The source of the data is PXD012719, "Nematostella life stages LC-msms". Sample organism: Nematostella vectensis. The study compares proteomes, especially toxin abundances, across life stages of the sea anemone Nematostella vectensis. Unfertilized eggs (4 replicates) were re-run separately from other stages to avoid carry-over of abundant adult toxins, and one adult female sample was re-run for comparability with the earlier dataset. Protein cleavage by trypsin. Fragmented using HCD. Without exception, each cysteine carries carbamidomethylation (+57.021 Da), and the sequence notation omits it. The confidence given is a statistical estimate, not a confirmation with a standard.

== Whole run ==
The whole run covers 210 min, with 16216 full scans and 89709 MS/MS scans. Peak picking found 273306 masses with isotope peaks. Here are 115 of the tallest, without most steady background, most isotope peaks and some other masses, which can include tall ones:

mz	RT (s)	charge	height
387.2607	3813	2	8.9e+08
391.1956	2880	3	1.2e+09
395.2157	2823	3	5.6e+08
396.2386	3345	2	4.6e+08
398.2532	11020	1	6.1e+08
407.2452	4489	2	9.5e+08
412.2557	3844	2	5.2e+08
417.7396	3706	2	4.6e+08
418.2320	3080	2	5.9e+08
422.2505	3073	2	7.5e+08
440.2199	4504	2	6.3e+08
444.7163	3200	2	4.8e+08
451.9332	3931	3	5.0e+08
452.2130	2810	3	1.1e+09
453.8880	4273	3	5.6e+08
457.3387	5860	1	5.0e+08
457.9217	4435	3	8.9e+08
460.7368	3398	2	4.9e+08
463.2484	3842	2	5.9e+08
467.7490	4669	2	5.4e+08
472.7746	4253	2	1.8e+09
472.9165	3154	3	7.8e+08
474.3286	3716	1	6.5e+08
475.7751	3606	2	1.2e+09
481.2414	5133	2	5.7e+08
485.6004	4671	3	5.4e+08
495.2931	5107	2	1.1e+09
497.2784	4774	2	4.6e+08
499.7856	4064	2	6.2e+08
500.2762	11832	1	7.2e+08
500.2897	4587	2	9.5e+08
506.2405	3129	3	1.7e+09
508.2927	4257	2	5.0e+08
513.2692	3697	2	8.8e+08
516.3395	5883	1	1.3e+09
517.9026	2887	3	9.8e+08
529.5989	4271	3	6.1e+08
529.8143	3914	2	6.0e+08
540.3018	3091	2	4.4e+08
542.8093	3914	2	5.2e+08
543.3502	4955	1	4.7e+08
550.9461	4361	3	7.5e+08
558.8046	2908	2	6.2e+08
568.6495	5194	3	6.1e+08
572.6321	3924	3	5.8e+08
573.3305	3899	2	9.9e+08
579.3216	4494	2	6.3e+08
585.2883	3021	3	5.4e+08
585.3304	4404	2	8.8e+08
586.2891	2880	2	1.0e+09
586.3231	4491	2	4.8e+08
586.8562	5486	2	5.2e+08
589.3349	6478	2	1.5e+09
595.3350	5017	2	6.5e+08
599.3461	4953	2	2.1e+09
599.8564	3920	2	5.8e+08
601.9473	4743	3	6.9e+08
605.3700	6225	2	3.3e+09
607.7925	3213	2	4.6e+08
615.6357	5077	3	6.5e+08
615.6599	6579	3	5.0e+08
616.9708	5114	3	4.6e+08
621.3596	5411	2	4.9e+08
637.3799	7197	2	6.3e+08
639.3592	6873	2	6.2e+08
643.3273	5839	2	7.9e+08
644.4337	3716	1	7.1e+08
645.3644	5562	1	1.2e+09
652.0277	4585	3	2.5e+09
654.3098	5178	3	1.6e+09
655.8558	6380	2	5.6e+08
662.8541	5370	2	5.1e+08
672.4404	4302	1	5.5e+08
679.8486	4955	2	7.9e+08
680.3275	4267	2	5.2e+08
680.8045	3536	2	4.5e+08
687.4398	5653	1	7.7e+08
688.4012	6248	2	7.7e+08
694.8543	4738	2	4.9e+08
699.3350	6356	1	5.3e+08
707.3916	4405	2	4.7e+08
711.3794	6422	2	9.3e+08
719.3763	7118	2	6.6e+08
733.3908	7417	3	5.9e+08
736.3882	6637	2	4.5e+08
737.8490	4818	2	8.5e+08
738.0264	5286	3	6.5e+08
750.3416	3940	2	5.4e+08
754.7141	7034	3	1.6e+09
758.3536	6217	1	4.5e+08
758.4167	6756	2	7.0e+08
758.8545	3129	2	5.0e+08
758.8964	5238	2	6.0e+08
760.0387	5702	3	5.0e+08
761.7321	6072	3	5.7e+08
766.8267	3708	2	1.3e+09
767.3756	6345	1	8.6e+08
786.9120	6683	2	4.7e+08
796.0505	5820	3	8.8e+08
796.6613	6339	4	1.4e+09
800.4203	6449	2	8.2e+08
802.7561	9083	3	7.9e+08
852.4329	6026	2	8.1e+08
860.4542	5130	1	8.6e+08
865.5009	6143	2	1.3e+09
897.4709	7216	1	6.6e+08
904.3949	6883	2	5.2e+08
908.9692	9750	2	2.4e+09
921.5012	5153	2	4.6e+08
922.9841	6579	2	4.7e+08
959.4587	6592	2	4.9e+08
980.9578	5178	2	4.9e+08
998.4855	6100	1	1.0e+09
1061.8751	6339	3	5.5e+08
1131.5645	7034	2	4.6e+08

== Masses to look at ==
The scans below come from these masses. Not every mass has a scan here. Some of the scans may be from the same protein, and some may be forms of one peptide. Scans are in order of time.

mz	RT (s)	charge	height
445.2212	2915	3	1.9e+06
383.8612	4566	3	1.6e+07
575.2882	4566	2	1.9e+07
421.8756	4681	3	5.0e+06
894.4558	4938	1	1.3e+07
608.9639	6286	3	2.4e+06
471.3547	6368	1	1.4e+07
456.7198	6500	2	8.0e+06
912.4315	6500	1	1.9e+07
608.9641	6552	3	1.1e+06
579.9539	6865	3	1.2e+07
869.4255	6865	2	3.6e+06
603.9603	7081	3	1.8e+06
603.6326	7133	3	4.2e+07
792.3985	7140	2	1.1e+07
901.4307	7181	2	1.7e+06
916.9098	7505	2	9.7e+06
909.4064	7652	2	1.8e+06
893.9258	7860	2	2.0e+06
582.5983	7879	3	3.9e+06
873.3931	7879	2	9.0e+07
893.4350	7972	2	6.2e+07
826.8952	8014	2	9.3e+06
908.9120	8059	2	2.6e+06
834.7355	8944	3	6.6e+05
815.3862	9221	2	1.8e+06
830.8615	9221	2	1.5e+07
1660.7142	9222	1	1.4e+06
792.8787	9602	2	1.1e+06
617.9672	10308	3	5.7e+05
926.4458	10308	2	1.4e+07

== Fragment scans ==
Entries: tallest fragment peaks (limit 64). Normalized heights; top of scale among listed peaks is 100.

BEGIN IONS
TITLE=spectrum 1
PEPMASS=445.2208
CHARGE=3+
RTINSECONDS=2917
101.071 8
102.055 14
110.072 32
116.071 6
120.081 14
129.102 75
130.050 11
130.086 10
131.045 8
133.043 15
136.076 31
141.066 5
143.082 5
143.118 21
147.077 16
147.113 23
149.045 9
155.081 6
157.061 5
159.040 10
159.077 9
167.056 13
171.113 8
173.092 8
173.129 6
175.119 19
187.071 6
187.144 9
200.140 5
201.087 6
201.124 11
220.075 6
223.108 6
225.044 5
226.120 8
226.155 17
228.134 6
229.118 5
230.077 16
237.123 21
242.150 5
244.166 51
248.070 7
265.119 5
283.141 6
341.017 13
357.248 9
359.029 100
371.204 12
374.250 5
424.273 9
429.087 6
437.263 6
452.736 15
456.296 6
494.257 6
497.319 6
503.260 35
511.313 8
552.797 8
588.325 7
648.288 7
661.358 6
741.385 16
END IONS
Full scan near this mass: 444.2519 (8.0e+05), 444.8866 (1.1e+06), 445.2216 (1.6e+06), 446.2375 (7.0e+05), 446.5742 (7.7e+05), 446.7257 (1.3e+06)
What it could be:
1. [Carbamyl]-DAVTYTEHAKR (likely, 80%)
Identified fragments:
- 102.055: imm E
- 110.072: imm H
- 131.045: a1
- 136.076: imm Y
- 159.040: b1
- 175.119: y1
- 230.077: b2
- 371.204: y6^2
- 374.250: y3
- 452.736: y7^2
- 494.257: y8-H2O^2
- 503.260: y8^2
- 511.313: y4
- 552.797: y9^2

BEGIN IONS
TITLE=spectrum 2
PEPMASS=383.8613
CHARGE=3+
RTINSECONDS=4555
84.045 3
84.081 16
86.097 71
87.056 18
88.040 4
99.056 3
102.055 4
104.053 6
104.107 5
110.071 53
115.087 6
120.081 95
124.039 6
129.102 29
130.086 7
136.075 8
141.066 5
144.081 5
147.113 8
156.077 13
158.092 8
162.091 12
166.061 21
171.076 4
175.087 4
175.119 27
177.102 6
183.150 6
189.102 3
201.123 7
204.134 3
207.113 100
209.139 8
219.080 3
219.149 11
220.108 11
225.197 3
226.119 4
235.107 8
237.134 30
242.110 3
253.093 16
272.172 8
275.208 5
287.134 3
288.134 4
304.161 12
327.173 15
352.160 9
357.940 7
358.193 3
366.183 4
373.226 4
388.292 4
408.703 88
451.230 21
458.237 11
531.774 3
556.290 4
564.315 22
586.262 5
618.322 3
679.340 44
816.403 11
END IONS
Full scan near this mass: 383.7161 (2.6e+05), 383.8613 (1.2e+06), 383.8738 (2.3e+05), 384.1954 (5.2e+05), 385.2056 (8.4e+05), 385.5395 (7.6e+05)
What it could be:
1. SFVHDIFER (near certain, 99%)
Identified fragments:
- 84.045: imm E-H2O
- 86.097: imm L/I
- 88.040: imm D
- 102.055: imm E
- 110.071: imm H
- 120.081: imm F
- 158.092: y1-NH3
- 175.119: y1
- 207.113: a2
- 209.139: int VH-CO
- 226.119: y3^2
- 235.107: b2
- 237.134: int VH
- 253.093: int HD
- 287.134: y2-NH3
- 304.161: y2
- 352.160: int VHD
- 408.703: y6^2
- 451.230: y3
- 458.237: y7^2
- 531.774: y8^2
- 564.315: y4
- 586.262: b5
- 679.340: y5
- 816.403: y6

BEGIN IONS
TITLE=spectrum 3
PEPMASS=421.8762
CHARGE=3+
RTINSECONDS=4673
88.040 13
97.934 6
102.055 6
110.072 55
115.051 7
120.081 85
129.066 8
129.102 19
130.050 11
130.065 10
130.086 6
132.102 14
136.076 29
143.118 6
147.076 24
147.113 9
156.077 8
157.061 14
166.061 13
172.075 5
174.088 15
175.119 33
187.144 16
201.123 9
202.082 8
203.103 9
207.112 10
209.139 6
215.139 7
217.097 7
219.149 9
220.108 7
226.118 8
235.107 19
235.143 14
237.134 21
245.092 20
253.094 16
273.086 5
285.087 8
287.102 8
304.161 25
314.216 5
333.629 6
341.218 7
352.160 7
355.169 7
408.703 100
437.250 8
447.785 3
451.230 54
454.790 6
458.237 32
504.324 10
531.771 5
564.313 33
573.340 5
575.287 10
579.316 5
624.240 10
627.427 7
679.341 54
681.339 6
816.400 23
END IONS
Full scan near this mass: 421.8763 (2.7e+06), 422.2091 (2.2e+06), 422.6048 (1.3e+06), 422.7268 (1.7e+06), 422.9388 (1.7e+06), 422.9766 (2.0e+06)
Against scan 2, the neutral mass is about 114.04 Da heavier. The peaks in common include that scan's y3, y3^2, y4, y5, y6, y6^2, y7^2 and y8^2.
What it could be:
1. NSFVHDIFER (near certain, 99%)
Identified fragments:
- 88.040: imm D
- 102.055: imm E
- 110.072: imm H
- 120.081: imm F
- 174.088: a2
- 175.119: y1
- 202.082: b2
- 207.112: int SF-CO
- 209.139: int VH-CO
- 217.097: int SF-H2O
- 226.118: y3^2
- 235.107: int SF
- 237.134: int VH
- 253.094: int HD
- 304.161: y2
- 352.160: int VHD
- 408.703: y6^2
- 451.230: y3
- 458.237: y7^2
- 531.771: y8^2
- 564.313: y4
- 575.287: y9^2
- 679.341: y5
- 816.400: y6

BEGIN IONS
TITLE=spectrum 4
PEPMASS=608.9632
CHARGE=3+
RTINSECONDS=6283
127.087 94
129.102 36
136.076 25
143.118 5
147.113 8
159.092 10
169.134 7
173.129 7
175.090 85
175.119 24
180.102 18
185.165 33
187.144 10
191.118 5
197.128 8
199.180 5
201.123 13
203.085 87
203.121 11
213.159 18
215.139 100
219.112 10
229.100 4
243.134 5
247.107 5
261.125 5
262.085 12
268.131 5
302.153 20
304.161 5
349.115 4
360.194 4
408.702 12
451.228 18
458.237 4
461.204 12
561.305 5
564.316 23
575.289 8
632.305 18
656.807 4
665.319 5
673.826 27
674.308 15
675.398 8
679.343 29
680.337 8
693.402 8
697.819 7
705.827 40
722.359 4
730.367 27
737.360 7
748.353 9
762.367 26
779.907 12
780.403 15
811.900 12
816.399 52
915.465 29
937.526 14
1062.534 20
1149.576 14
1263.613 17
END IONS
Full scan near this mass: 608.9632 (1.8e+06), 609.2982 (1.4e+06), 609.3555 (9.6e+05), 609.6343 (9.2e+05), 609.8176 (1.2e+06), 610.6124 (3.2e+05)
Relative to scan 3, the neutral mass is about 561.26 Da heavier. Recurring here: scan 3's y2, y3, y4, y5, y6, y6^2, y7^2 and y9^2.
What it could be:
1. AMVIM[Oxidation]NSFVHDIFER (near certain, 99%)
Identified fragments:
- 175.090: a2
- 175.119: y1
- 185.165: int VI-CO
- 203.085: b2
- 213.159: int VI
- 261.125: int IM[Oxidation]
- 262.085: int M[Oxidation]N
- 302.153: b3
- 304.161: y2
- 349.115: int M[Oxidation]NS
- 360.194: int VIM[Oxidation]
- 408.702: y6^2
- 451.228: y3
- 458.237: y7^2
- 564.316: y4
- 575.289: y9^2
- 632.305: y10^2
- 673.826: y11-CH4SO^2
- 679.343: y5
- 705.827: y11^2
- 730.367: y12-CH4SO^2
- 762.367: y12^2
- 779.907: y13-CH4SO^2
- 780.403: y13-CH4SO^2+i
- 811.900: y13^2
- 816.399: y6
- 915.465: y7
- 1062.534: y8
- 1149.576: y9
- 1263.613: y10

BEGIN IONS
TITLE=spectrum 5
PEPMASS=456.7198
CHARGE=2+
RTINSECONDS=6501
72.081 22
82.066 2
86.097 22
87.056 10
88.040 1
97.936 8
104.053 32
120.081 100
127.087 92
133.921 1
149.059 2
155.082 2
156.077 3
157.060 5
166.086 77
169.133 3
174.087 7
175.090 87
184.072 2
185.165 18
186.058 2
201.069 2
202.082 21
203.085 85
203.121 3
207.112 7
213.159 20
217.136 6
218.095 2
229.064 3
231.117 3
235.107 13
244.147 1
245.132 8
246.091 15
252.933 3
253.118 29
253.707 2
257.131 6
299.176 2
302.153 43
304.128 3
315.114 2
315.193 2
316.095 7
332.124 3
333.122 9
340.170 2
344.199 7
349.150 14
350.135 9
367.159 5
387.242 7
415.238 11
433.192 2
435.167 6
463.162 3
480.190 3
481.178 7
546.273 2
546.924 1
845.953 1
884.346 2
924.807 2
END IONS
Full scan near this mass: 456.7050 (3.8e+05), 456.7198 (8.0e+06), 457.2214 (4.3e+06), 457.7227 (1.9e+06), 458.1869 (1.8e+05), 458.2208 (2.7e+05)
What it could be:
1. AMVIMNSF (near certain, 99%)
Identified fragments:
- 72.081: imm V
- 86.097: imm L/I
- 87.056: imm N
- 104.053: imm M
- 120.081: imm F
- 166.086: y1
- 174.087: int NS-CO
- 175.090: a2
- 184.072: int NS-H2O
- 185.165: int VI-CO
- 202.082: int NS
- 203.085: b2
- 203.121: int MV-CO
- 213.159: int VI
- 217.136: int IM-CO
- 218.095: int MN-CO
- 231.117: int MV
- 235.107: y2-H2O
- 245.132: int IM
- 246.091: int MN
- 253.118: y2
- 302.153: b3
- 315.114: int MNS-H2O
- 333.122: int MNS
- 344.199: int MVI
- 349.150: y3-H2O
- 350.135: y3-NH3
- 367.159: y3
- 387.242: a4
- 415.238: b4
- 480.190: y4-H2O
- 481.178: y4-NH3
- 546.273: b5

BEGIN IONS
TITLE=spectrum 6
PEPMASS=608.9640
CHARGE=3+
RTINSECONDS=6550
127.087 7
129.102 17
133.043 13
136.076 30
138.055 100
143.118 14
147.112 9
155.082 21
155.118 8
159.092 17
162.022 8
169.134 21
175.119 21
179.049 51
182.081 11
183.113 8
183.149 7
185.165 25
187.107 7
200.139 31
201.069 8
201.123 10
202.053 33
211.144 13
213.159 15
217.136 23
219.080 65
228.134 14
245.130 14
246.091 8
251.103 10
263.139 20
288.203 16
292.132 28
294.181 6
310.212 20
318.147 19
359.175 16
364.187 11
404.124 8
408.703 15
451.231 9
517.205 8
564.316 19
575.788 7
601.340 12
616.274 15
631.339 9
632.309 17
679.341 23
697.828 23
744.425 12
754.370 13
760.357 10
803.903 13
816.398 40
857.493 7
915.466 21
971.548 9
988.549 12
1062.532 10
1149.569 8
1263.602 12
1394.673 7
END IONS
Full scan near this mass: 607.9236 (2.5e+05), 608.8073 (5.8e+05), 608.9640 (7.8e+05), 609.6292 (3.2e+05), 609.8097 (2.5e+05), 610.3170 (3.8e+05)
The same precursor as scan 4, but 4 min later. A modification may sit on another residue here, which would move the fragments between the two sites. Shared peaks include scan 4's y5, y6, y6^2, y7, y8, y9, y10 and y10^2.
What it could be:
1. AM[Oxidation]VIMNSFVHDIFER (near certain, 99%)
Identified fragments:
- 155.082: b2-CH4SO
- 175.119: y1
- 201.069: b2-H2O
- 219.080: b2
- 318.147: b3
- 359.175: int IMN
- 408.703: y6^2
- 451.231: y3
- 564.316: y4
- 632.309: y10^2
- 679.341: y5
- 697.828: y11^2
- 754.370: y12^2
- 803.903: y13^2
- 816.398: y6
- 915.466: y7
- 1062.532: y8
- 1149.569: y9
- 1263.602: y10

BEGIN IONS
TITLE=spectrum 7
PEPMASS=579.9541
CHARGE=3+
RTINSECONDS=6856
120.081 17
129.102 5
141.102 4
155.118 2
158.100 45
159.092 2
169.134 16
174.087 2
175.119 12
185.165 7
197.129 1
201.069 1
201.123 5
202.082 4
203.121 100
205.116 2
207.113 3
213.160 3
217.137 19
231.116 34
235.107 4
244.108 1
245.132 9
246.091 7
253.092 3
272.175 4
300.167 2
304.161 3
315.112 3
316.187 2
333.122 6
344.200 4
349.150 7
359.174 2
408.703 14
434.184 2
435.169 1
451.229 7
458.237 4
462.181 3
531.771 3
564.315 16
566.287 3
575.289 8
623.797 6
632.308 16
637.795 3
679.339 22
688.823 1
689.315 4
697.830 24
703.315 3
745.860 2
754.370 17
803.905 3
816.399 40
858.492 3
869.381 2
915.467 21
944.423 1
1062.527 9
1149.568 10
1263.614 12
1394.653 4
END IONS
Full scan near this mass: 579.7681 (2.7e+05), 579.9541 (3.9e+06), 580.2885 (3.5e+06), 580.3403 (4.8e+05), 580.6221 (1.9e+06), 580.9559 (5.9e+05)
Relative to scan 3, this peptide measures about 474.23 Da heavier. Shared peaks include scan 3's y3, y4, y5, y6, y6^2, y7^2, y8^2 and y9^2.
What it could be:
1. MVIMNSFVHDIFER (near certain, 99%)
Identified fragments:
- 120.081: imm F
- 174.087: int NS-CO
- 175.119: y1
- 185.165: int VI-CO
- 202.082: int NS
- 203.121: a2
- 207.113: int SF-CO
- 213.160: int VI
- 217.137: int IM-CO
- 231.116: b2
- 235.107: int SF
- 245.132: int IM
- 246.091: int MN
- 253.092: int HD
- 304.161: y2
- 315.112: int MNS-H2O
- 333.122: int MNS
- 344.200: b3
- 349.150: int NSF
- 359.174: int IMN
- 408.703: y6^2
- 451.229: y3
- 458.237: y7^2
- 531.771: y8^2
- 564.315: y4
- 566.287: y9-H2O^2
- 575.289: y9^2
- 623.797: y10-NH3^2
- 632.308: y10^2
- 679.339: y5
- 688.823: y11-H2O^2
- 689.315: y11-NH3^2
- 697.830: y11^2
- 745.860: y12-NH3^2
- 754.370: y12^2
- 803.905: y13^2
- 816.399: y6
- 915.467: y7
- 1062.527: y8
- 1149.568: y9
- 1263.614: y10
- 1394.653: y11

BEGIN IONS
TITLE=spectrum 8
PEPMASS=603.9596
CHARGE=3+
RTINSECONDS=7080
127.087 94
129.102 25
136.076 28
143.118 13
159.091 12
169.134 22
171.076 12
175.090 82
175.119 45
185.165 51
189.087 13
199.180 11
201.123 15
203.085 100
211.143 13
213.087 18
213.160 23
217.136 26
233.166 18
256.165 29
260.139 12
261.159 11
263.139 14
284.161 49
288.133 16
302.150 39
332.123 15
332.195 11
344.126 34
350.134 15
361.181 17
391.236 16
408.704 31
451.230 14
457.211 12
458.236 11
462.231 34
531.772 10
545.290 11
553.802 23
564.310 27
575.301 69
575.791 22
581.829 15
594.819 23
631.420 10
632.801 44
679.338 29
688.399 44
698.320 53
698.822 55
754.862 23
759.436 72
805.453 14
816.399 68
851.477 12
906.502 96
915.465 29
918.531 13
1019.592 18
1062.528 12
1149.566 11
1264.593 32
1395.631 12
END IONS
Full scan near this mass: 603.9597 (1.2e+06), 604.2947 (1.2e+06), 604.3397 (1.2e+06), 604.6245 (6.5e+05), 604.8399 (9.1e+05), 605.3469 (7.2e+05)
Against scan 4, the neutral mass is about 15.01 Da lighter. The peaks in common include scan 4's y4, y5, y6, y6^2, y7, y7^2, y8 and y9. Moved by the same mass, divided by the ion's charge: scan 4's y11^2 to 698.320, y12^2 to 754.862.
What it could be:
1. AMVIMN[Deamidated]SFVHDIFER (near certain, 99%)
Identified fragments:
- 175.090: a2
- 175.119: y1
- 203.085: b2
- 302.150: b3
- 332.123: int N[Deamidated]SF-H2O
- 350.134: int N[Deamidated]SF
- 408.704: y6^2
- 451.230: y3
- 458.236: y7^2
- 531.772: y8^2
- 564.310: y4
- 632.801: y10^2
- 679.338: y5
- 698.320: y11^2
- 698.822: y11^2+i
- 754.862: y12^2
- 816.399: y6
- 915.465: y7
- 1062.528: y8
- 1149.566: y9
- 1264.593: y10
- 1395.631: y11

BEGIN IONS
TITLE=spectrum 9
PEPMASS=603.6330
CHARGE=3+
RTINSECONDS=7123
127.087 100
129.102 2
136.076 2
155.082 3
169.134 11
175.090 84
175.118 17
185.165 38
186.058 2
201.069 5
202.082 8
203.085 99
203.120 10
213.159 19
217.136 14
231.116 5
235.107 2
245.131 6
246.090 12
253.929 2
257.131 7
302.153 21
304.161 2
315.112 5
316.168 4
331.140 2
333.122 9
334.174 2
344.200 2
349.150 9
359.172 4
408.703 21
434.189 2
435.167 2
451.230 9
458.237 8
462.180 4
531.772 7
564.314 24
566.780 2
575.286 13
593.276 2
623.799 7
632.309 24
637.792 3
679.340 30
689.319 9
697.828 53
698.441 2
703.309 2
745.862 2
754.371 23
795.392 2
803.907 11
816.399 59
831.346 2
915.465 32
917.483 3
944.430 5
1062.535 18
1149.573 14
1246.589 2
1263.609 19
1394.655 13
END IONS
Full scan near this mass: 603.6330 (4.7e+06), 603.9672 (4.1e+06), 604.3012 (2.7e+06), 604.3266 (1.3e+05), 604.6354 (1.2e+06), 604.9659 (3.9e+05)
Against scan 8, the neutral mass is about 0.98 Da lighter. Recurring here: scan 8's y5, y6, y6^2, y7, y7^2, y8, y8^2 and y9. Shifted by that mass, divided by the ion's charge: that scan's y10 to 1263.609, y10^2 to 632.309, y11 to 1394.655, y11^2 to 697.828, y12^2 to 754.371.
What it could be:
1. AMVIMNSFVHDIFER (near certain, 99%)
Identified fragments:
- 175.090: a2
- 175.118: y1
- 185.165: int VI-CO
- 202.082: int NS
- 203.085: b2
- 203.120: int MV-CO
- 213.159: int VI
- 217.136: int IM-CO
- 231.116: int MV
- 235.107: int SF
- 245.131: int IM
- 246.090: int MN
- 302.153: b3
- 304.161: y2
- 315.112: int MNS-H2O
- 316.168: int SFV-H2O
- 331.140: int NSF-H2O
- 333.122: int MNS
- 334.174: int SFV
- 344.200: int MVI
- 349.150: int NSF
- 359.172: int IMN
- 408.703: y6^2
- 451.230: y3
- 458.237: y7^2
- 531.772: y8^2
- 564.314: y4
- 575.286: y9^2
- 623.799: y10-NH3^2
- 632.309: y10^2
- 679.340: y5
- 689.319: y11-NH3^2
- 697.828: y11^2
- 745.862: y12-NH3^2
- 754.371: y12^2
- 795.392: y13-NH3^2
- 803.907: y13^2
- 816.399: y6
- 915.465: y7
- 1062.535: y8
- 1149.573: y9
- 1246.589: y10-NH3
- 1263.609: y10
- 1394.655: y11

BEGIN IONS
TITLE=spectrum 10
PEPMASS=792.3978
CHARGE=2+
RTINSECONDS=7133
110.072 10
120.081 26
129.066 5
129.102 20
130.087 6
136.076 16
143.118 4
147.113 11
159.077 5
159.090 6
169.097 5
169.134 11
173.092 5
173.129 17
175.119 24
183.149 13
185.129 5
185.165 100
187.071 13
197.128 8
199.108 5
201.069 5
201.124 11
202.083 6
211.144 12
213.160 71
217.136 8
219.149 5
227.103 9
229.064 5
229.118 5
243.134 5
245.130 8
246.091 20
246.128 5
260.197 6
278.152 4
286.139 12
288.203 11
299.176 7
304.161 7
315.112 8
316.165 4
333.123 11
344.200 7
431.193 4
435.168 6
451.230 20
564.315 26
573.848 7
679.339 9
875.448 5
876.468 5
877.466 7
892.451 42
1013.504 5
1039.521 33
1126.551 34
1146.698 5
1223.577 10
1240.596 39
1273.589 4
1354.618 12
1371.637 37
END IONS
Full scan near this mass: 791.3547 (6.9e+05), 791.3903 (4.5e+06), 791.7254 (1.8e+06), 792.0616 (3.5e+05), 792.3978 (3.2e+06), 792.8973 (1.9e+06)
What it could be:
1. VIMNSFVNDIFER (near certain, 99%)
Identified fragments:
- 120.081: imm F
- 175.119: y1
- 185.165: a2
- 201.124: int DI-CO
- 202.083: int NS
- 213.160: b2
- 217.136: int IM-CO
- 229.118: int DI
- 245.130: int IM
- 246.091: int MN
- 304.161: y2
- 315.112: int MNS-H2O
- 333.123: int MNS
- 344.200: b3
- 451.230: y3
- 564.315: y4
- 679.339: y5
- 892.451: y7
- 1039.521: y8
- 1126.551: y9
- 1223.577: y10-NH3
- 1240.596: y10
- 1354.618: y11-NH3
- 1371.637: y11

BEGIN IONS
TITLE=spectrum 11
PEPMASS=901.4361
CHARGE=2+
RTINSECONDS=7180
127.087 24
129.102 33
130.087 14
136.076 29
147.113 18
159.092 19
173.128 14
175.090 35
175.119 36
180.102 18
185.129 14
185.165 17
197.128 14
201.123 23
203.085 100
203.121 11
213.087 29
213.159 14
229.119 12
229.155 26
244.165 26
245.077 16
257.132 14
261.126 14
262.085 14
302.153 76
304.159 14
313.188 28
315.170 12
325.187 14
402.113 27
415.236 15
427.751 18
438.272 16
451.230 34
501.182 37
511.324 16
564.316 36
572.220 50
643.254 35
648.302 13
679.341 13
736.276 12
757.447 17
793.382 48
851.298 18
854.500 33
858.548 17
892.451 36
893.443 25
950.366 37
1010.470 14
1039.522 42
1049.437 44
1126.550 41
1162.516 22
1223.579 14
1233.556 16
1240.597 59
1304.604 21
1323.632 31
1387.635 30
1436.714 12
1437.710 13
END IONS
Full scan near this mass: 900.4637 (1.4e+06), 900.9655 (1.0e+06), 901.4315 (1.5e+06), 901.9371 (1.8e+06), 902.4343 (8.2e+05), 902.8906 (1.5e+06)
Against scan 10, the neutral mass is about 218.08 Da heavier. Recurring here: that scan's y2, y3, y4, y5, y7, y8, y9 and y10.
What it could be:
1. AMVIM[Oxidation]NSFVNDIFER (near certain, 99%)
Identified fragments:
- 175.090: a2
- 175.119: y1
- 203.085: b2
- 302.153: b3
- 304.159: y2
- 415.236: b4
- 451.230: y3
- 564.316: y4
- 679.341: y5
- 793.382: y6
- 892.451: y7
- 1039.522: y8
- 1126.550: y9
- 1223.579: y10-NH3
- 1240.597: y10
- 1323.632: y11-CH4SO
- 1387.635: y11
- 1436.714: y12-CH4SO
- 1437.710: y12-CH4SO+i

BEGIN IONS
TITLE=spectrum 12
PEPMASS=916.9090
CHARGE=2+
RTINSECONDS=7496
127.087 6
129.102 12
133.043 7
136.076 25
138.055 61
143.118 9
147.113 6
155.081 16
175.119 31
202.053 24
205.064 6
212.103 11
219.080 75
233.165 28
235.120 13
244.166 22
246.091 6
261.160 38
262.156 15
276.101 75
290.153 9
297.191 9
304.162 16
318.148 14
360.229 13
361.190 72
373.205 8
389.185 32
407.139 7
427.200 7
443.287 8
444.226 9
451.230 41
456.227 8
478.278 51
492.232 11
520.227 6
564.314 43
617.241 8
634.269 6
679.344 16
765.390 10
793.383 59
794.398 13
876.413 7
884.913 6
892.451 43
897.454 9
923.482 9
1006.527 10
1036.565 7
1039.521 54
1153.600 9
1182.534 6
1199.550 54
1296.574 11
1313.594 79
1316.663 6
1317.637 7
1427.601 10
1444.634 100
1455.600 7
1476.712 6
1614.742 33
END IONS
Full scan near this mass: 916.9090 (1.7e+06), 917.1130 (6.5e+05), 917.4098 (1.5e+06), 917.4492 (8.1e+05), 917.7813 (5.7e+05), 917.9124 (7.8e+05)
What it could be:
1. AM[Oxidation]GIMNCFVNDIFER (near certain, 99%)
Identified fragments:
- 133.043: imm C(cam)
- 155.081: b2-CH4SO
- 175.119: y1
- 205.064: int M[Oxidation]G
- 212.103: b3-CH4SO
- 219.080: b2
- 233.165: int IF-CO
- 246.091: int MN
- 261.160: int IF
- 276.101: b3
- 304.162: y2
- 318.148: int M[Oxidation]GI
- 361.190: a4
- 389.185: b4
- 451.230: y3
- 456.227: b5-CH4SO
- 492.232: a5
- 520.227: b5
- 564.314: y4
- 617.241: b6-NH3
- 634.269: b6
- 679.344: y5
- 793.383: y6
- 884.913: precursor-CH4SO^2
- 892.451: y7
- 1039.521: y8
- 1182.534: y9-NH3
- 1199.550: y9
- 1296.574: y10-NH3
- 1313.594: y10
- 1427.601: y11-NH3
- 1444.634: y11
- 1614.742: y13

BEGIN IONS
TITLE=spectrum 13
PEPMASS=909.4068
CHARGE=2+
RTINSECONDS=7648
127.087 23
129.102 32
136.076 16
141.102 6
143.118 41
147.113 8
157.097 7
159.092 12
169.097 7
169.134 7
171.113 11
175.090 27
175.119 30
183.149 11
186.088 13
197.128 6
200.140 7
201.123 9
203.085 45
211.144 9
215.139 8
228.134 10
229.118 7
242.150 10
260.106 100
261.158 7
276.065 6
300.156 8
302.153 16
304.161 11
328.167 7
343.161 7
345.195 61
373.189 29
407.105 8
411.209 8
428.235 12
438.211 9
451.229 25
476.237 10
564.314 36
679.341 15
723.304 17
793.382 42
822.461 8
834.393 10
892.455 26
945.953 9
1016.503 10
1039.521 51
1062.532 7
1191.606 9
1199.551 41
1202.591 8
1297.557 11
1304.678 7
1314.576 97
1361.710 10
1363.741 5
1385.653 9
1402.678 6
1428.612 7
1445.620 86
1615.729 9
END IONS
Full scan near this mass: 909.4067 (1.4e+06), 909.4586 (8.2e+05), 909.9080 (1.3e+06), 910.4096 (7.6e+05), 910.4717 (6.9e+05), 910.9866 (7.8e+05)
Compared with scan 12, this peptide measures about 15.00 Da lighter. Recurring here: scan 12's y2, y3, y4, y5, y6, y7, y8 and y9.
What it could be:
1. AMGIMN[Deamidated]CFVNDIFER (near certain, 99%)
Identified fragments:
- 143.118: int GI-CO
- 171.113: int GI
- 175.090: a2
- 175.119: y1
- 201.123: int DI-CO
- 203.085: b2
- 229.118: int DI
- 260.106: b3
- 261.158: int IF
- 276.065: int N[Deamidated]C
- 302.153: int MGI
- 304.161: y2
- 343.161: int NDI
- 345.195: a4
- 373.189: b4
- 407.105: int MN[Deamidated]C
- 451.229: y3
- 564.314: y4
- 679.341: y5
- 793.382: y6
- 892.455: y7
- 1039.521: y8
- 1199.551: y9
- 1297.557: y10-NH3
- 1314.576: y10
- 1445.620: y11
- 1615.729: y13

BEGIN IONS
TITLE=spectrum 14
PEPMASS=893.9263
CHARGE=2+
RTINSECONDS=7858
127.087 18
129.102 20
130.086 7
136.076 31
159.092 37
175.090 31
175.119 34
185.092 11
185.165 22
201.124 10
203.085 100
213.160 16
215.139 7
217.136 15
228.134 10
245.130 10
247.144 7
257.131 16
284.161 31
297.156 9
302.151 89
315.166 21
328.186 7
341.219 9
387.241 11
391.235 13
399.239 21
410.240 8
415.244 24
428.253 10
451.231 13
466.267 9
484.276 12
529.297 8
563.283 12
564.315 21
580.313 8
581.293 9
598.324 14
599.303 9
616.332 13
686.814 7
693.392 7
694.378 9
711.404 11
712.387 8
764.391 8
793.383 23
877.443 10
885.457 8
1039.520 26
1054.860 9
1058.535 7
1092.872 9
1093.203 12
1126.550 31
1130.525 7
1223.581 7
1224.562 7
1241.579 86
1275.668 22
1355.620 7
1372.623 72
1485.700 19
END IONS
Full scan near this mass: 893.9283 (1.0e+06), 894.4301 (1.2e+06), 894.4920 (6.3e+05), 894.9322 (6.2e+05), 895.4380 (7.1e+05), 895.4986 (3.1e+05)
Relative to scan 11, this peptide measures about 15.02 Da lighter. Shared peaks include that scan's b2, b3, y1, y3, y4, y6, y8 and y9. Shifted by that mass: scan 11's y11 to 1372.623.
What it could be:
1. AMVIMN[Deamidated]SFVNDIFER (near certain, 99%)
Identified fragments:
- 175.090: a2
- 175.119: y1
- 185.165: int VI-CO
- 203.085: b2
- 213.160: int VI
- 217.136: int IM-CO
- 245.130: int IM
- 247.144: int FV
- 302.151: b3
- 451.231: y3
- 564.315: y4
- 686.814: y11^2
- 793.383: y6
- 1039.520: y8
- 1126.550: y9
- 1224.562: y10-NH3
- 1241.579: y10
- 1372.623: y11
- 1485.700: y12

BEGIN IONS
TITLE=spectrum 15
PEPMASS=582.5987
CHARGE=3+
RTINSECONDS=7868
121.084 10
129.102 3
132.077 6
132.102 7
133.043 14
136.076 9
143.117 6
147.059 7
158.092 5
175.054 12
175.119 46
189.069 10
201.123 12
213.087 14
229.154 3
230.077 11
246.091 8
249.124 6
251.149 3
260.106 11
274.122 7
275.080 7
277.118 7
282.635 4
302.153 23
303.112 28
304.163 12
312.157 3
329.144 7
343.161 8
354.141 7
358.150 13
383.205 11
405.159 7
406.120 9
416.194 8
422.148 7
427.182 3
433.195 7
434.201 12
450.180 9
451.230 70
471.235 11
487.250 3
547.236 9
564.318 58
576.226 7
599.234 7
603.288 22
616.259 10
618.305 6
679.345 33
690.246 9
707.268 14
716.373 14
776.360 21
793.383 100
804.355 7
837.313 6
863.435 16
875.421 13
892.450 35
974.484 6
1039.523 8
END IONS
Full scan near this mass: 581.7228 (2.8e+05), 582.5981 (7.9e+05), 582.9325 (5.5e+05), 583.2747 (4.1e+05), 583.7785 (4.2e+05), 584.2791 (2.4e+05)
Against scan 13, this peptide measures about 72.02 Da lighter. The peaks in common include scan 13's y1, y2, y3, y4, y5, y6, y7 and y8.
What it could be:
1. MGIMNCFVNDIFER (near certain, 99%)
Identified fragments:
- 133.043: imm C(cam)
- 158.092: y1-NH3
- 175.119: y1
- 189.069: b2
- 230.077: int ND
- 246.091: int MN
- 249.124: int FE-CO
- 275.080: int NC
- 277.118: int FE
- 302.153: b3
- 304.163: y2
- 329.144: int VND
- 343.161: int NDI
- 406.120: int MNC
- 416.194: int GIMN
- 422.148: int NCF
- 433.195: b4
- 434.201: y3-NH3
- 451.230: y3
- 547.236: b5
- 564.318: y4
- 679.345: y5
- 690.246: b6-NH3
- 707.268: b6
- 776.360: y6-NH3
- 793.383: y6
- 837.313: b7-NH3
- 875.421: y7-NH3
- 892.450: y7
- 1039.523: y8

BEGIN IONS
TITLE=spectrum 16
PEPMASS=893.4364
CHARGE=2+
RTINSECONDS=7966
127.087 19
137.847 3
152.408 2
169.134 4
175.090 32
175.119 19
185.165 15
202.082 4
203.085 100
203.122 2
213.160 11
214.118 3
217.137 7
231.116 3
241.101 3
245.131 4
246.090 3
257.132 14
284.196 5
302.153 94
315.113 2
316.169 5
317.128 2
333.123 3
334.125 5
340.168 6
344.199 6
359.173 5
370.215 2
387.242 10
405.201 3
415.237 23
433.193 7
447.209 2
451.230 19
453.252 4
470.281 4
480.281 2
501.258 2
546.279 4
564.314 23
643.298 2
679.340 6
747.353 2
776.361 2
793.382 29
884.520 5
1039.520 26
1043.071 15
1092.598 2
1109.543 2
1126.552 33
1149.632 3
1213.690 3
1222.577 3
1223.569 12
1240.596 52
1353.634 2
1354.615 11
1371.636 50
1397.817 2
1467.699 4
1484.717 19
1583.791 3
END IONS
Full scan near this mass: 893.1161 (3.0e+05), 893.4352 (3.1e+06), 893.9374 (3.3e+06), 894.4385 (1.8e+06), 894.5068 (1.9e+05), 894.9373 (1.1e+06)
Against scan 14, the neutral mass is about 0.98 Da lighter. Shared peaks include scan 14's b2, b3, y1, y3, y4, y6, y8 and y9. Moved by the same mass: scan 14's y10 to 1240.596, y11 to 1371.636, y12 to 1484.717.
What it could be:
1. AMVIMNSFVNDIFER (near certain, 99%)
Identified fragments:
- 175.090: a2
- 175.119: y1
- 185.165: int VI-CO
- 202.082: int NS
- 203.085: b2
- 203.122: int MV-CO
- 213.160: int VI
- 214.118: int VN
- 217.137: int IM-CO
- 231.116: int MV
- 245.131: int IM
- 246.090: int MN
- 302.153: b3
- 315.113: int MNS-H2O
- 333.123: int MNS
- 344.199: int MVI
- 359.173: int IMN
- 387.242: a4
- 415.237: b4
- 451.230: y3
- 546.279: b5
- 564.314: y4
- 643.298: b6-NH3
- 679.340: y5
- 747.353: b7
- 776.361: y6-NH3
- 793.382: y6
- 1039.520: y8
- 1126.552: y9
- 1223.569: y10-NH3
- 1240.596: y10
- 1353.634: y11-H2O
- 1354.615: y11-NH3
- 1371.636: y11
- 1467.699: y12-NH3
- 1484.717: y12
- 1583.791: y13

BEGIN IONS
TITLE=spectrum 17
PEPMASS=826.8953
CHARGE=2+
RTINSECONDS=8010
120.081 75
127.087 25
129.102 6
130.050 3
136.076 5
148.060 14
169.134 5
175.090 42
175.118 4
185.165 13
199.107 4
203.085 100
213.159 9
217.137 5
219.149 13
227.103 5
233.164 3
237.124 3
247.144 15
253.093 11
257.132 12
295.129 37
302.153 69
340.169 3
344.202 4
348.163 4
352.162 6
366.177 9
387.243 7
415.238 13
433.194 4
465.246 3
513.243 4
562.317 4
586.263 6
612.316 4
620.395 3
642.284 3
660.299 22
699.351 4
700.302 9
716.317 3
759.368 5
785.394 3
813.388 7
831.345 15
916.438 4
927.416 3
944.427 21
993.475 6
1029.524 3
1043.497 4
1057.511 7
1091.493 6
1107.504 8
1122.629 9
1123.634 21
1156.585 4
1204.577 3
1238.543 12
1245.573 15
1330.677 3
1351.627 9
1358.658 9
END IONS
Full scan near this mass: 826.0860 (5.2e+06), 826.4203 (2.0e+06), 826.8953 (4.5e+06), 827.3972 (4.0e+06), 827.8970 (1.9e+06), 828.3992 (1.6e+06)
Against scan 9, the neutral mass is about 156.10 Da lighter. Shared peaks include that scan's b2 and b3. Shifted by that mass: scan 9's y2 to 148.060 (y1 here), y3 to 295.129 (y2 here), y6 to 660.299 (y5 here), y7 to 759.368 (y6 here), y10 to 1107.504 (y9 here).
What it could be:
1. AMVIMNSFVHDIFE (near certain, 99%)
Identified fragments:
- 120.081: imm F
- 130.050: y1-H2O
- 148.060: y1
- 175.090: a2
- 185.165: int VI-CO
- 203.085: b2
- 213.159: int VI
- 219.149: int FV-CO
- 247.144: int FV
- 253.093: int HD
- 295.129: y2
- 302.153: b3
- 344.202: int MVI
- 352.162: int VHD
- 366.177: int HDI
- 387.243: a4
- 415.238: b4
- 465.246: int VHDI
- 513.243: int HDIF
- 642.284: y5-H2O
- 660.299: y5
- 759.368: y6
- 1107.504: y9
- 1238.543: y10
- 1245.573: b11
- 1351.627: y11
- 1358.658: b12

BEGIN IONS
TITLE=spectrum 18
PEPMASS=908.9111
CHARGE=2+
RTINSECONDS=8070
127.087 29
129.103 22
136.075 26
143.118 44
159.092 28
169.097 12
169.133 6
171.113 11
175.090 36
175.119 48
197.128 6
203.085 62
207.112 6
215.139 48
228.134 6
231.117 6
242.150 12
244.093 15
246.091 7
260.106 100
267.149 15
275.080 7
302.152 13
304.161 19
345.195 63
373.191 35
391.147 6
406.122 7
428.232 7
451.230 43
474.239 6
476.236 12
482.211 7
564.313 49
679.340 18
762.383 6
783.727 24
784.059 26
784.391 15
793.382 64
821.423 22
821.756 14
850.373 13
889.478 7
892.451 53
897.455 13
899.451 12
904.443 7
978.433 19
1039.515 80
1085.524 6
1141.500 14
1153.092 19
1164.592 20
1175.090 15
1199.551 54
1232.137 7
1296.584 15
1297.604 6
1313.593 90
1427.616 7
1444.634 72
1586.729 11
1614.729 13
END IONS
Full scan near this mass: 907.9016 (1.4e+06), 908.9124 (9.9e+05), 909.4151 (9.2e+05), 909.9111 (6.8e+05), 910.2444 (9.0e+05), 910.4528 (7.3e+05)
Against scan 13, the neutral mass is about 0.99 Da lighter. Shared peaks include scan 13's y2, y3, y4, y5, y6, y7, y8 and y9. Shifted by that mass: that scan's y10 to 1313.593, y11 to 1444.634, y13 to 1614.729.
What it could be:
1. AMGIMNCFVNDIFER (near certain, 99%)
Identified fragments:
- 143.118: int GI-CO
- 171.113: int GI
- 175.090: a2
- 175.119: y1
- 203.085: b2
- 246.091: int MN
- 260.106: b3
- 275.080: int NC
- 302.152: int MGI
- 304.161: y2
- 345.195: a4
- 373.191: b4
- 406.122: int MNC
- 451.230: y3
- 564.313: y4
- 679.340: y5
- 793.382: y6
- 892.451: y7
- 1039.515: y8
- 1199.551: y9
- 1313.593: y10
- 1427.616: y11-NH3
- 1444.634: y11
- 1614.729: y13

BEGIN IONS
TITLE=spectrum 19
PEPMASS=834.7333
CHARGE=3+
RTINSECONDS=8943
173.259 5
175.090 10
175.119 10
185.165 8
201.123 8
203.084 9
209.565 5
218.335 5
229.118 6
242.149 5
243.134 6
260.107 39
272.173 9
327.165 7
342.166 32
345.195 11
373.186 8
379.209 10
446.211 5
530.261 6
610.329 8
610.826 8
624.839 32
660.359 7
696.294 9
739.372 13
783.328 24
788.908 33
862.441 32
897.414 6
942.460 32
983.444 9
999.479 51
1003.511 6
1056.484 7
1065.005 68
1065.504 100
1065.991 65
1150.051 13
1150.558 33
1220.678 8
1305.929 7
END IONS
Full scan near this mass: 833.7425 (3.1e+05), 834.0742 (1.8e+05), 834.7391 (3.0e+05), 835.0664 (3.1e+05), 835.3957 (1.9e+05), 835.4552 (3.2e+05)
What it could be:
1. AMGIMNCFVNDIFERIAGEASR at M+1 (very likely, 90%)
Identified fragments:
- 175.090: a2
- 175.119: y1
- 201.123: int DI-CO
- 203.084: b2
- 229.118: int DI
- 242.149: int IAG
- 260.107: b3
- 345.195: a4
- 373.186: b4
- 624.839: y11^2
- 739.372: y13^2
- 788.908: y14^2
- 862.441: y15^2
- 942.460: y16^2
- 999.479: y17^2
- 1056.484: y18-NH3^2
- 1065.005: y18^2
- 1065.504: y18^2+i
- 1150.051: y20^2
- 1150.558: y20^2+i

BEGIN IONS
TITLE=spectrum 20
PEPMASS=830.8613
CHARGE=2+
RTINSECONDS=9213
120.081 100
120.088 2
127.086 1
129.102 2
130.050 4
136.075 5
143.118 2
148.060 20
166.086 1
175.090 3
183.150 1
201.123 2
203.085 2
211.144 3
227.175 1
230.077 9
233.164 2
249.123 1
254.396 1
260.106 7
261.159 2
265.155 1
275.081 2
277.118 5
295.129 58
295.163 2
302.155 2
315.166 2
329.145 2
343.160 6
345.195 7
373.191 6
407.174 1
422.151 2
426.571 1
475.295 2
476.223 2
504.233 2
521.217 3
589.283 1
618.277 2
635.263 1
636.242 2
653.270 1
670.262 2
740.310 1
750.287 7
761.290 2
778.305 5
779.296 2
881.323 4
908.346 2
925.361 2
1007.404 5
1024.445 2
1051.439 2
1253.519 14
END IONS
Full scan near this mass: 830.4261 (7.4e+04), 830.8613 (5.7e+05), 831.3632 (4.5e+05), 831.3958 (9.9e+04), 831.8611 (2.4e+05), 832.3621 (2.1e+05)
Relative to scan 18, this peptide measures about 156.10 Da lighter. The peaks in common include that scan's b2, b3 and b4. Shifted by that mass: that scan's y2 to 148.060 (y1 here), y3 to 295.129 (y2 here).
What it could be:
1. AMGIMNCFVNDIFE (near certain, 99%)
Identified fragments:
- 120.081: imm F
- 130.050: y1-H2O
- 148.060: y1
- 175.090: a2
- 203.085: b2
- 230.077: int ND
- 233.164: int IF-CO
- 260.106: b3
- 261.159: int IF
- 275.081: int NC
- 277.118: y2-H2O
- 295.129: y2
- 302.155: int MGI
- 329.145: int VND
- 343.160: int NDI
- 345.195: a4
- 373.191: b4
- 407.174: int CFV
- 422.151: int NCF
- 504.233: b5
- 521.217: int NCFV
- 618.277: b6
- 761.290: b7-NH3
- 778.305: b7
- 908.346: b8-NH3
- 925.361: b8
- 1007.404: b9-NH3
- 1024.445: b9
- 1253.519: b11

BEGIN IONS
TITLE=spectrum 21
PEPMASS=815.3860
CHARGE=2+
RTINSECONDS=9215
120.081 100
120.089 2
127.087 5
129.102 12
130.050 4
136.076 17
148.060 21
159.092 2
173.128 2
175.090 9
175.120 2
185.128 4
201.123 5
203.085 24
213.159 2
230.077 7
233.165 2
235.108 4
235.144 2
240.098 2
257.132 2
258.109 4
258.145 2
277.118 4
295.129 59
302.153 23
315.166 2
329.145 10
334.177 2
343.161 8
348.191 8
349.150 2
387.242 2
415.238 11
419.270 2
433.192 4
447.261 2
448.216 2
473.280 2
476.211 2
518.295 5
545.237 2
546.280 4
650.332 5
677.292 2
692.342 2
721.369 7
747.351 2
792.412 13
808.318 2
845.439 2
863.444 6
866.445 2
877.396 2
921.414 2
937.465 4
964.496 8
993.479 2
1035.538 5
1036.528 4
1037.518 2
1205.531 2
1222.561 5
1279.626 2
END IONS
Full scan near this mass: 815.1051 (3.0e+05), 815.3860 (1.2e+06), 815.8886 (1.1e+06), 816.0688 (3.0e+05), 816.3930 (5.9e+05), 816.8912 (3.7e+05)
Relative to scan 16, the neutral mass is about 156.10 Da lighter. Shared peaks include that scan's b2, b3, b4, b5 and b7. Moved by the same mass: scan 16's y3 to 295.129 (y2 here).
What it could be:
1. AMVIMNSFVNDIFE (near certain, 99%)
Identified fragments:
- 120.081: imm F
- 130.050: y1-H2O
- 148.060: y1
- 175.090: a2
- 203.085: b2
- 213.159: int VI
- 230.077: int ND
- 235.108: int SF
- 277.118: y2-H2O
- 295.129: y2
- 302.153: b3
- 329.145: int VND
- 334.177: int SFV
- 343.161: int NDI
- 349.150: int NSF
- 387.242: a4
- 415.238: b4
- 448.216: int NSFV
- 476.211: int FVND
- 546.280: b5
- 747.351: b7
- 877.396: b8-NH3
- 1205.531: b11-NH3
- 1222.561: b11

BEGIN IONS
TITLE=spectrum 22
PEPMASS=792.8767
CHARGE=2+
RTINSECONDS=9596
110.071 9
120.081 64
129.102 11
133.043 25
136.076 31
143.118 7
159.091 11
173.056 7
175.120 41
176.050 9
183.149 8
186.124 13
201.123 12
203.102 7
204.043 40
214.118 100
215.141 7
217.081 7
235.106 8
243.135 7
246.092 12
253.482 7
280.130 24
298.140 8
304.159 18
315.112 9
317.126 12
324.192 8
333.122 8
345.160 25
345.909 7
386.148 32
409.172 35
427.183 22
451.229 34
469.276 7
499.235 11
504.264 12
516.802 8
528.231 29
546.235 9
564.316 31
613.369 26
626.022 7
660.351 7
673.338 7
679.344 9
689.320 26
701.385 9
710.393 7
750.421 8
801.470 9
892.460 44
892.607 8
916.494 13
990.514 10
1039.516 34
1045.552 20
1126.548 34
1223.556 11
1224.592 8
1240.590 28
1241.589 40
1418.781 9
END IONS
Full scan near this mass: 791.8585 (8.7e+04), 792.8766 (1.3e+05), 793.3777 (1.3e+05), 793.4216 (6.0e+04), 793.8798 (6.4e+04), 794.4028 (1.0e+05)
What it could be:
1. [Carbamyl]-GIMNSFVNDIFER (very likely, 85%)
Identified fragments:
- 120.081: imm F
- 175.120: y1
- 186.124: a2
- 214.118: b2
- 235.106: int SF
- 246.092: int MN
- 304.159: y2
- 315.112: int MNS-H2O
- 333.122: int MNS
- 345.160: b3
- 451.229: y3
- 528.231: b5-H2O
- 546.235: b5
- 564.316: y4
- 679.344: y5
- 892.460: y7
- 1039.516: y8
- 1126.548: y9
- 1223.556: y10-NH3
- 1240.590: y10
- 1241.589: y10+i

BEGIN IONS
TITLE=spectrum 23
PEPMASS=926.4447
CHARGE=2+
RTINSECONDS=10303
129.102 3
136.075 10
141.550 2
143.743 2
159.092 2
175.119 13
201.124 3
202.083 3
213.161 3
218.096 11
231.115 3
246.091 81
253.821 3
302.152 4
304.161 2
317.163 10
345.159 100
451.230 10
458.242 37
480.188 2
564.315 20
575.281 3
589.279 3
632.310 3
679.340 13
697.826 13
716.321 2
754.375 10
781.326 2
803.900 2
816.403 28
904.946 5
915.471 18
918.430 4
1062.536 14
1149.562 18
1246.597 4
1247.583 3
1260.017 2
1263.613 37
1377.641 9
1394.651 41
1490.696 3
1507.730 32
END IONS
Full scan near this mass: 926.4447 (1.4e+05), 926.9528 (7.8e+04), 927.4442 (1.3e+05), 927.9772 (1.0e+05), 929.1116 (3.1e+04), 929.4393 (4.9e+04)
Compared with scan 9, this peptide measures about 43.00 Da heavier. Recurring here: that scan's y9, y9^2, y10, y10^2, y11, y11^2, y12^2 and y13^2. Moved by the same mass: scan 9's b3 to 345.159.
What it could be:
1. [Carbamyl]-AMVIMNSFVHDIFER (very likely, 90%)
Identified fragments:
- 175.119: y1
- 202.083: int NS
- 213.161: int VI
- 218.096: a2
- 231.115: int MV
- 246.091: b2
- 304.161: y2
- 317.163: a3
- 345.159: b3
- 451.230: y3
- 458.242: b4
- 480.188: int MNSF
- 564.315: y4
- 575.281: y9^2
- 589.279: b5
- 632.310: y10^2
- 679.340: y5
- 697.826: y11^2
- 754.375: y12^2
- 803.900: y13^2
- 816.403: y6
- 915.471: y7
- 1062.536: y8
- 1149.562: y9
- 1246.597: y10-NH3
- 1263.613: y10
- 1377.641: y11-NH3
- 1394.651: y11
- 1490.696: y12-NH3
- 1507.730: y12

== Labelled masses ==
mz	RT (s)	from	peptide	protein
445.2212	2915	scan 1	[Carbamyl]-DAVTYTEHAKR (uncertain)	Histone H4 (A7S6Z7), if the peptide is right
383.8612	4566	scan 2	SFVHDIFER	a variant or close relative of Histone H4 (A7S6Z7)
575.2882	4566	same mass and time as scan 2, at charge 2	SFVHDIFER	a variant or close relative of Histone H4 (A7S6Z7)
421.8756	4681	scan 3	NSFVHDIFER	a variant or close relative of Histone H4 (A7S6Z7)
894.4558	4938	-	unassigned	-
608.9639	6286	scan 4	AMVIM[Oxidation]NSFVHDIFER	a variant or close relative of Histone H4 (A7S6Z7)
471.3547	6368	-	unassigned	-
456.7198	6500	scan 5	AMVIMNSF	a variant or close relative of Histone H4 (A7S6Z7)
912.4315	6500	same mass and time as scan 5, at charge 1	AMVIMNSF	a variant or close relative of Histone H4 (A7S6Z7)
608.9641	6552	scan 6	AM[Oxidation]VIMNSFVHDIFER	a variant or close relative of Histone H4 (A7S6Z7)
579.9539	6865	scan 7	MVIMNSFVHDIFER	a variant or close relative of Histone H4 (A7S6Z7)
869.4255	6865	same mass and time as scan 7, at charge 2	MVIMNSFVHDIFER	a variant or close relative of Histone H4 (A7S6Z7)
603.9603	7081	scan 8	AMVIMN[Deamidated]SFVHDIFER	a variant or close relative of Histone H4 (A7S6Z7)
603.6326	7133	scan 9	AMVIMNSFVHDIFER	a variant or close relative of Histone H4 (A7S6Z7)
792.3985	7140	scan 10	VIMNSFVNDIFER	a variant or close relative of Histone H4 (A7S6Z7)
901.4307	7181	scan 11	AMVIM[Oxidation]NSFVNDIFER	a variant or close relative of Histone H4 (A7S6Z7)
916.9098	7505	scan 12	AM[Oxidation]GIMNCFVNDIFER	Histone H4 (A7S6Z7)
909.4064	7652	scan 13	AMGIMN[Deamidated]CFVNDIFER	Histone H4 (A7S6Z7)
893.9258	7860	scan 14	AMVIMN[Deamidated]SFVNDIFER	a variant or close relative of Histone H4 (A7S6Z7)
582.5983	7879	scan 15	MGIMNCFVNDIFER	Histone H4 (A7S6Z7)
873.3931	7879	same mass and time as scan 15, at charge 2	MGIMNCFVNDIFER	Histone H4 (A7S6Z7)
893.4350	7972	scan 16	AMVIMNSFVNDIFER	a variant or close relative of Histone H4 (A7S6Z7)
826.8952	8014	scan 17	AMVIMNSFVHDIFE	a variant or close relative of Histone H4 (A7S6Z7)
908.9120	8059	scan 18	AMGIMNCFVNDIFER	Histone H4 (A7S6Z7)
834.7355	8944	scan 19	AMGIMNCFVNDIFERIAGEASR at M+1	Histone H4 (A7S6Z7)
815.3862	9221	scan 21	AMVIMNSFVNDIFE	a variant or close relative of Histone H4 (A7S6Z7)
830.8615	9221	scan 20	AMGIMNCFVNDIFE	Histone H4 (A7S6Z7)
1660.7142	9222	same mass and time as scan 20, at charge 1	AMGIMNCFVNDIFE	Histone H4 (A7S6Z7)
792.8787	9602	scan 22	[Carbamyl]-GIMNSFVNDIFER	a variant or close relative of Histone H4 (A7S6Z7)
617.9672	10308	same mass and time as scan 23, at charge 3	[Carbamyl]-AMVIMNSFVHDIFER	a variant or close relative of Histone H4 (A7S6Z7)
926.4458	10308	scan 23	[Carbamyl]-AMVIMNSFVHDIFER	a variant or close relative of Histone H4 (A7S6Z7)

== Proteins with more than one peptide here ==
- Scans 2, 3, 4, 5, 6, 7, 8, 9, 10, 11, 12, 13, 14, 15, 16, 17, 18, 19, 20, 21, 22 and 23: 14 peptides of Histone H4 (NEMVEDRAFT_v1g207796, A7S6Z7) or of its close relatives. Scan 1 may belong here too.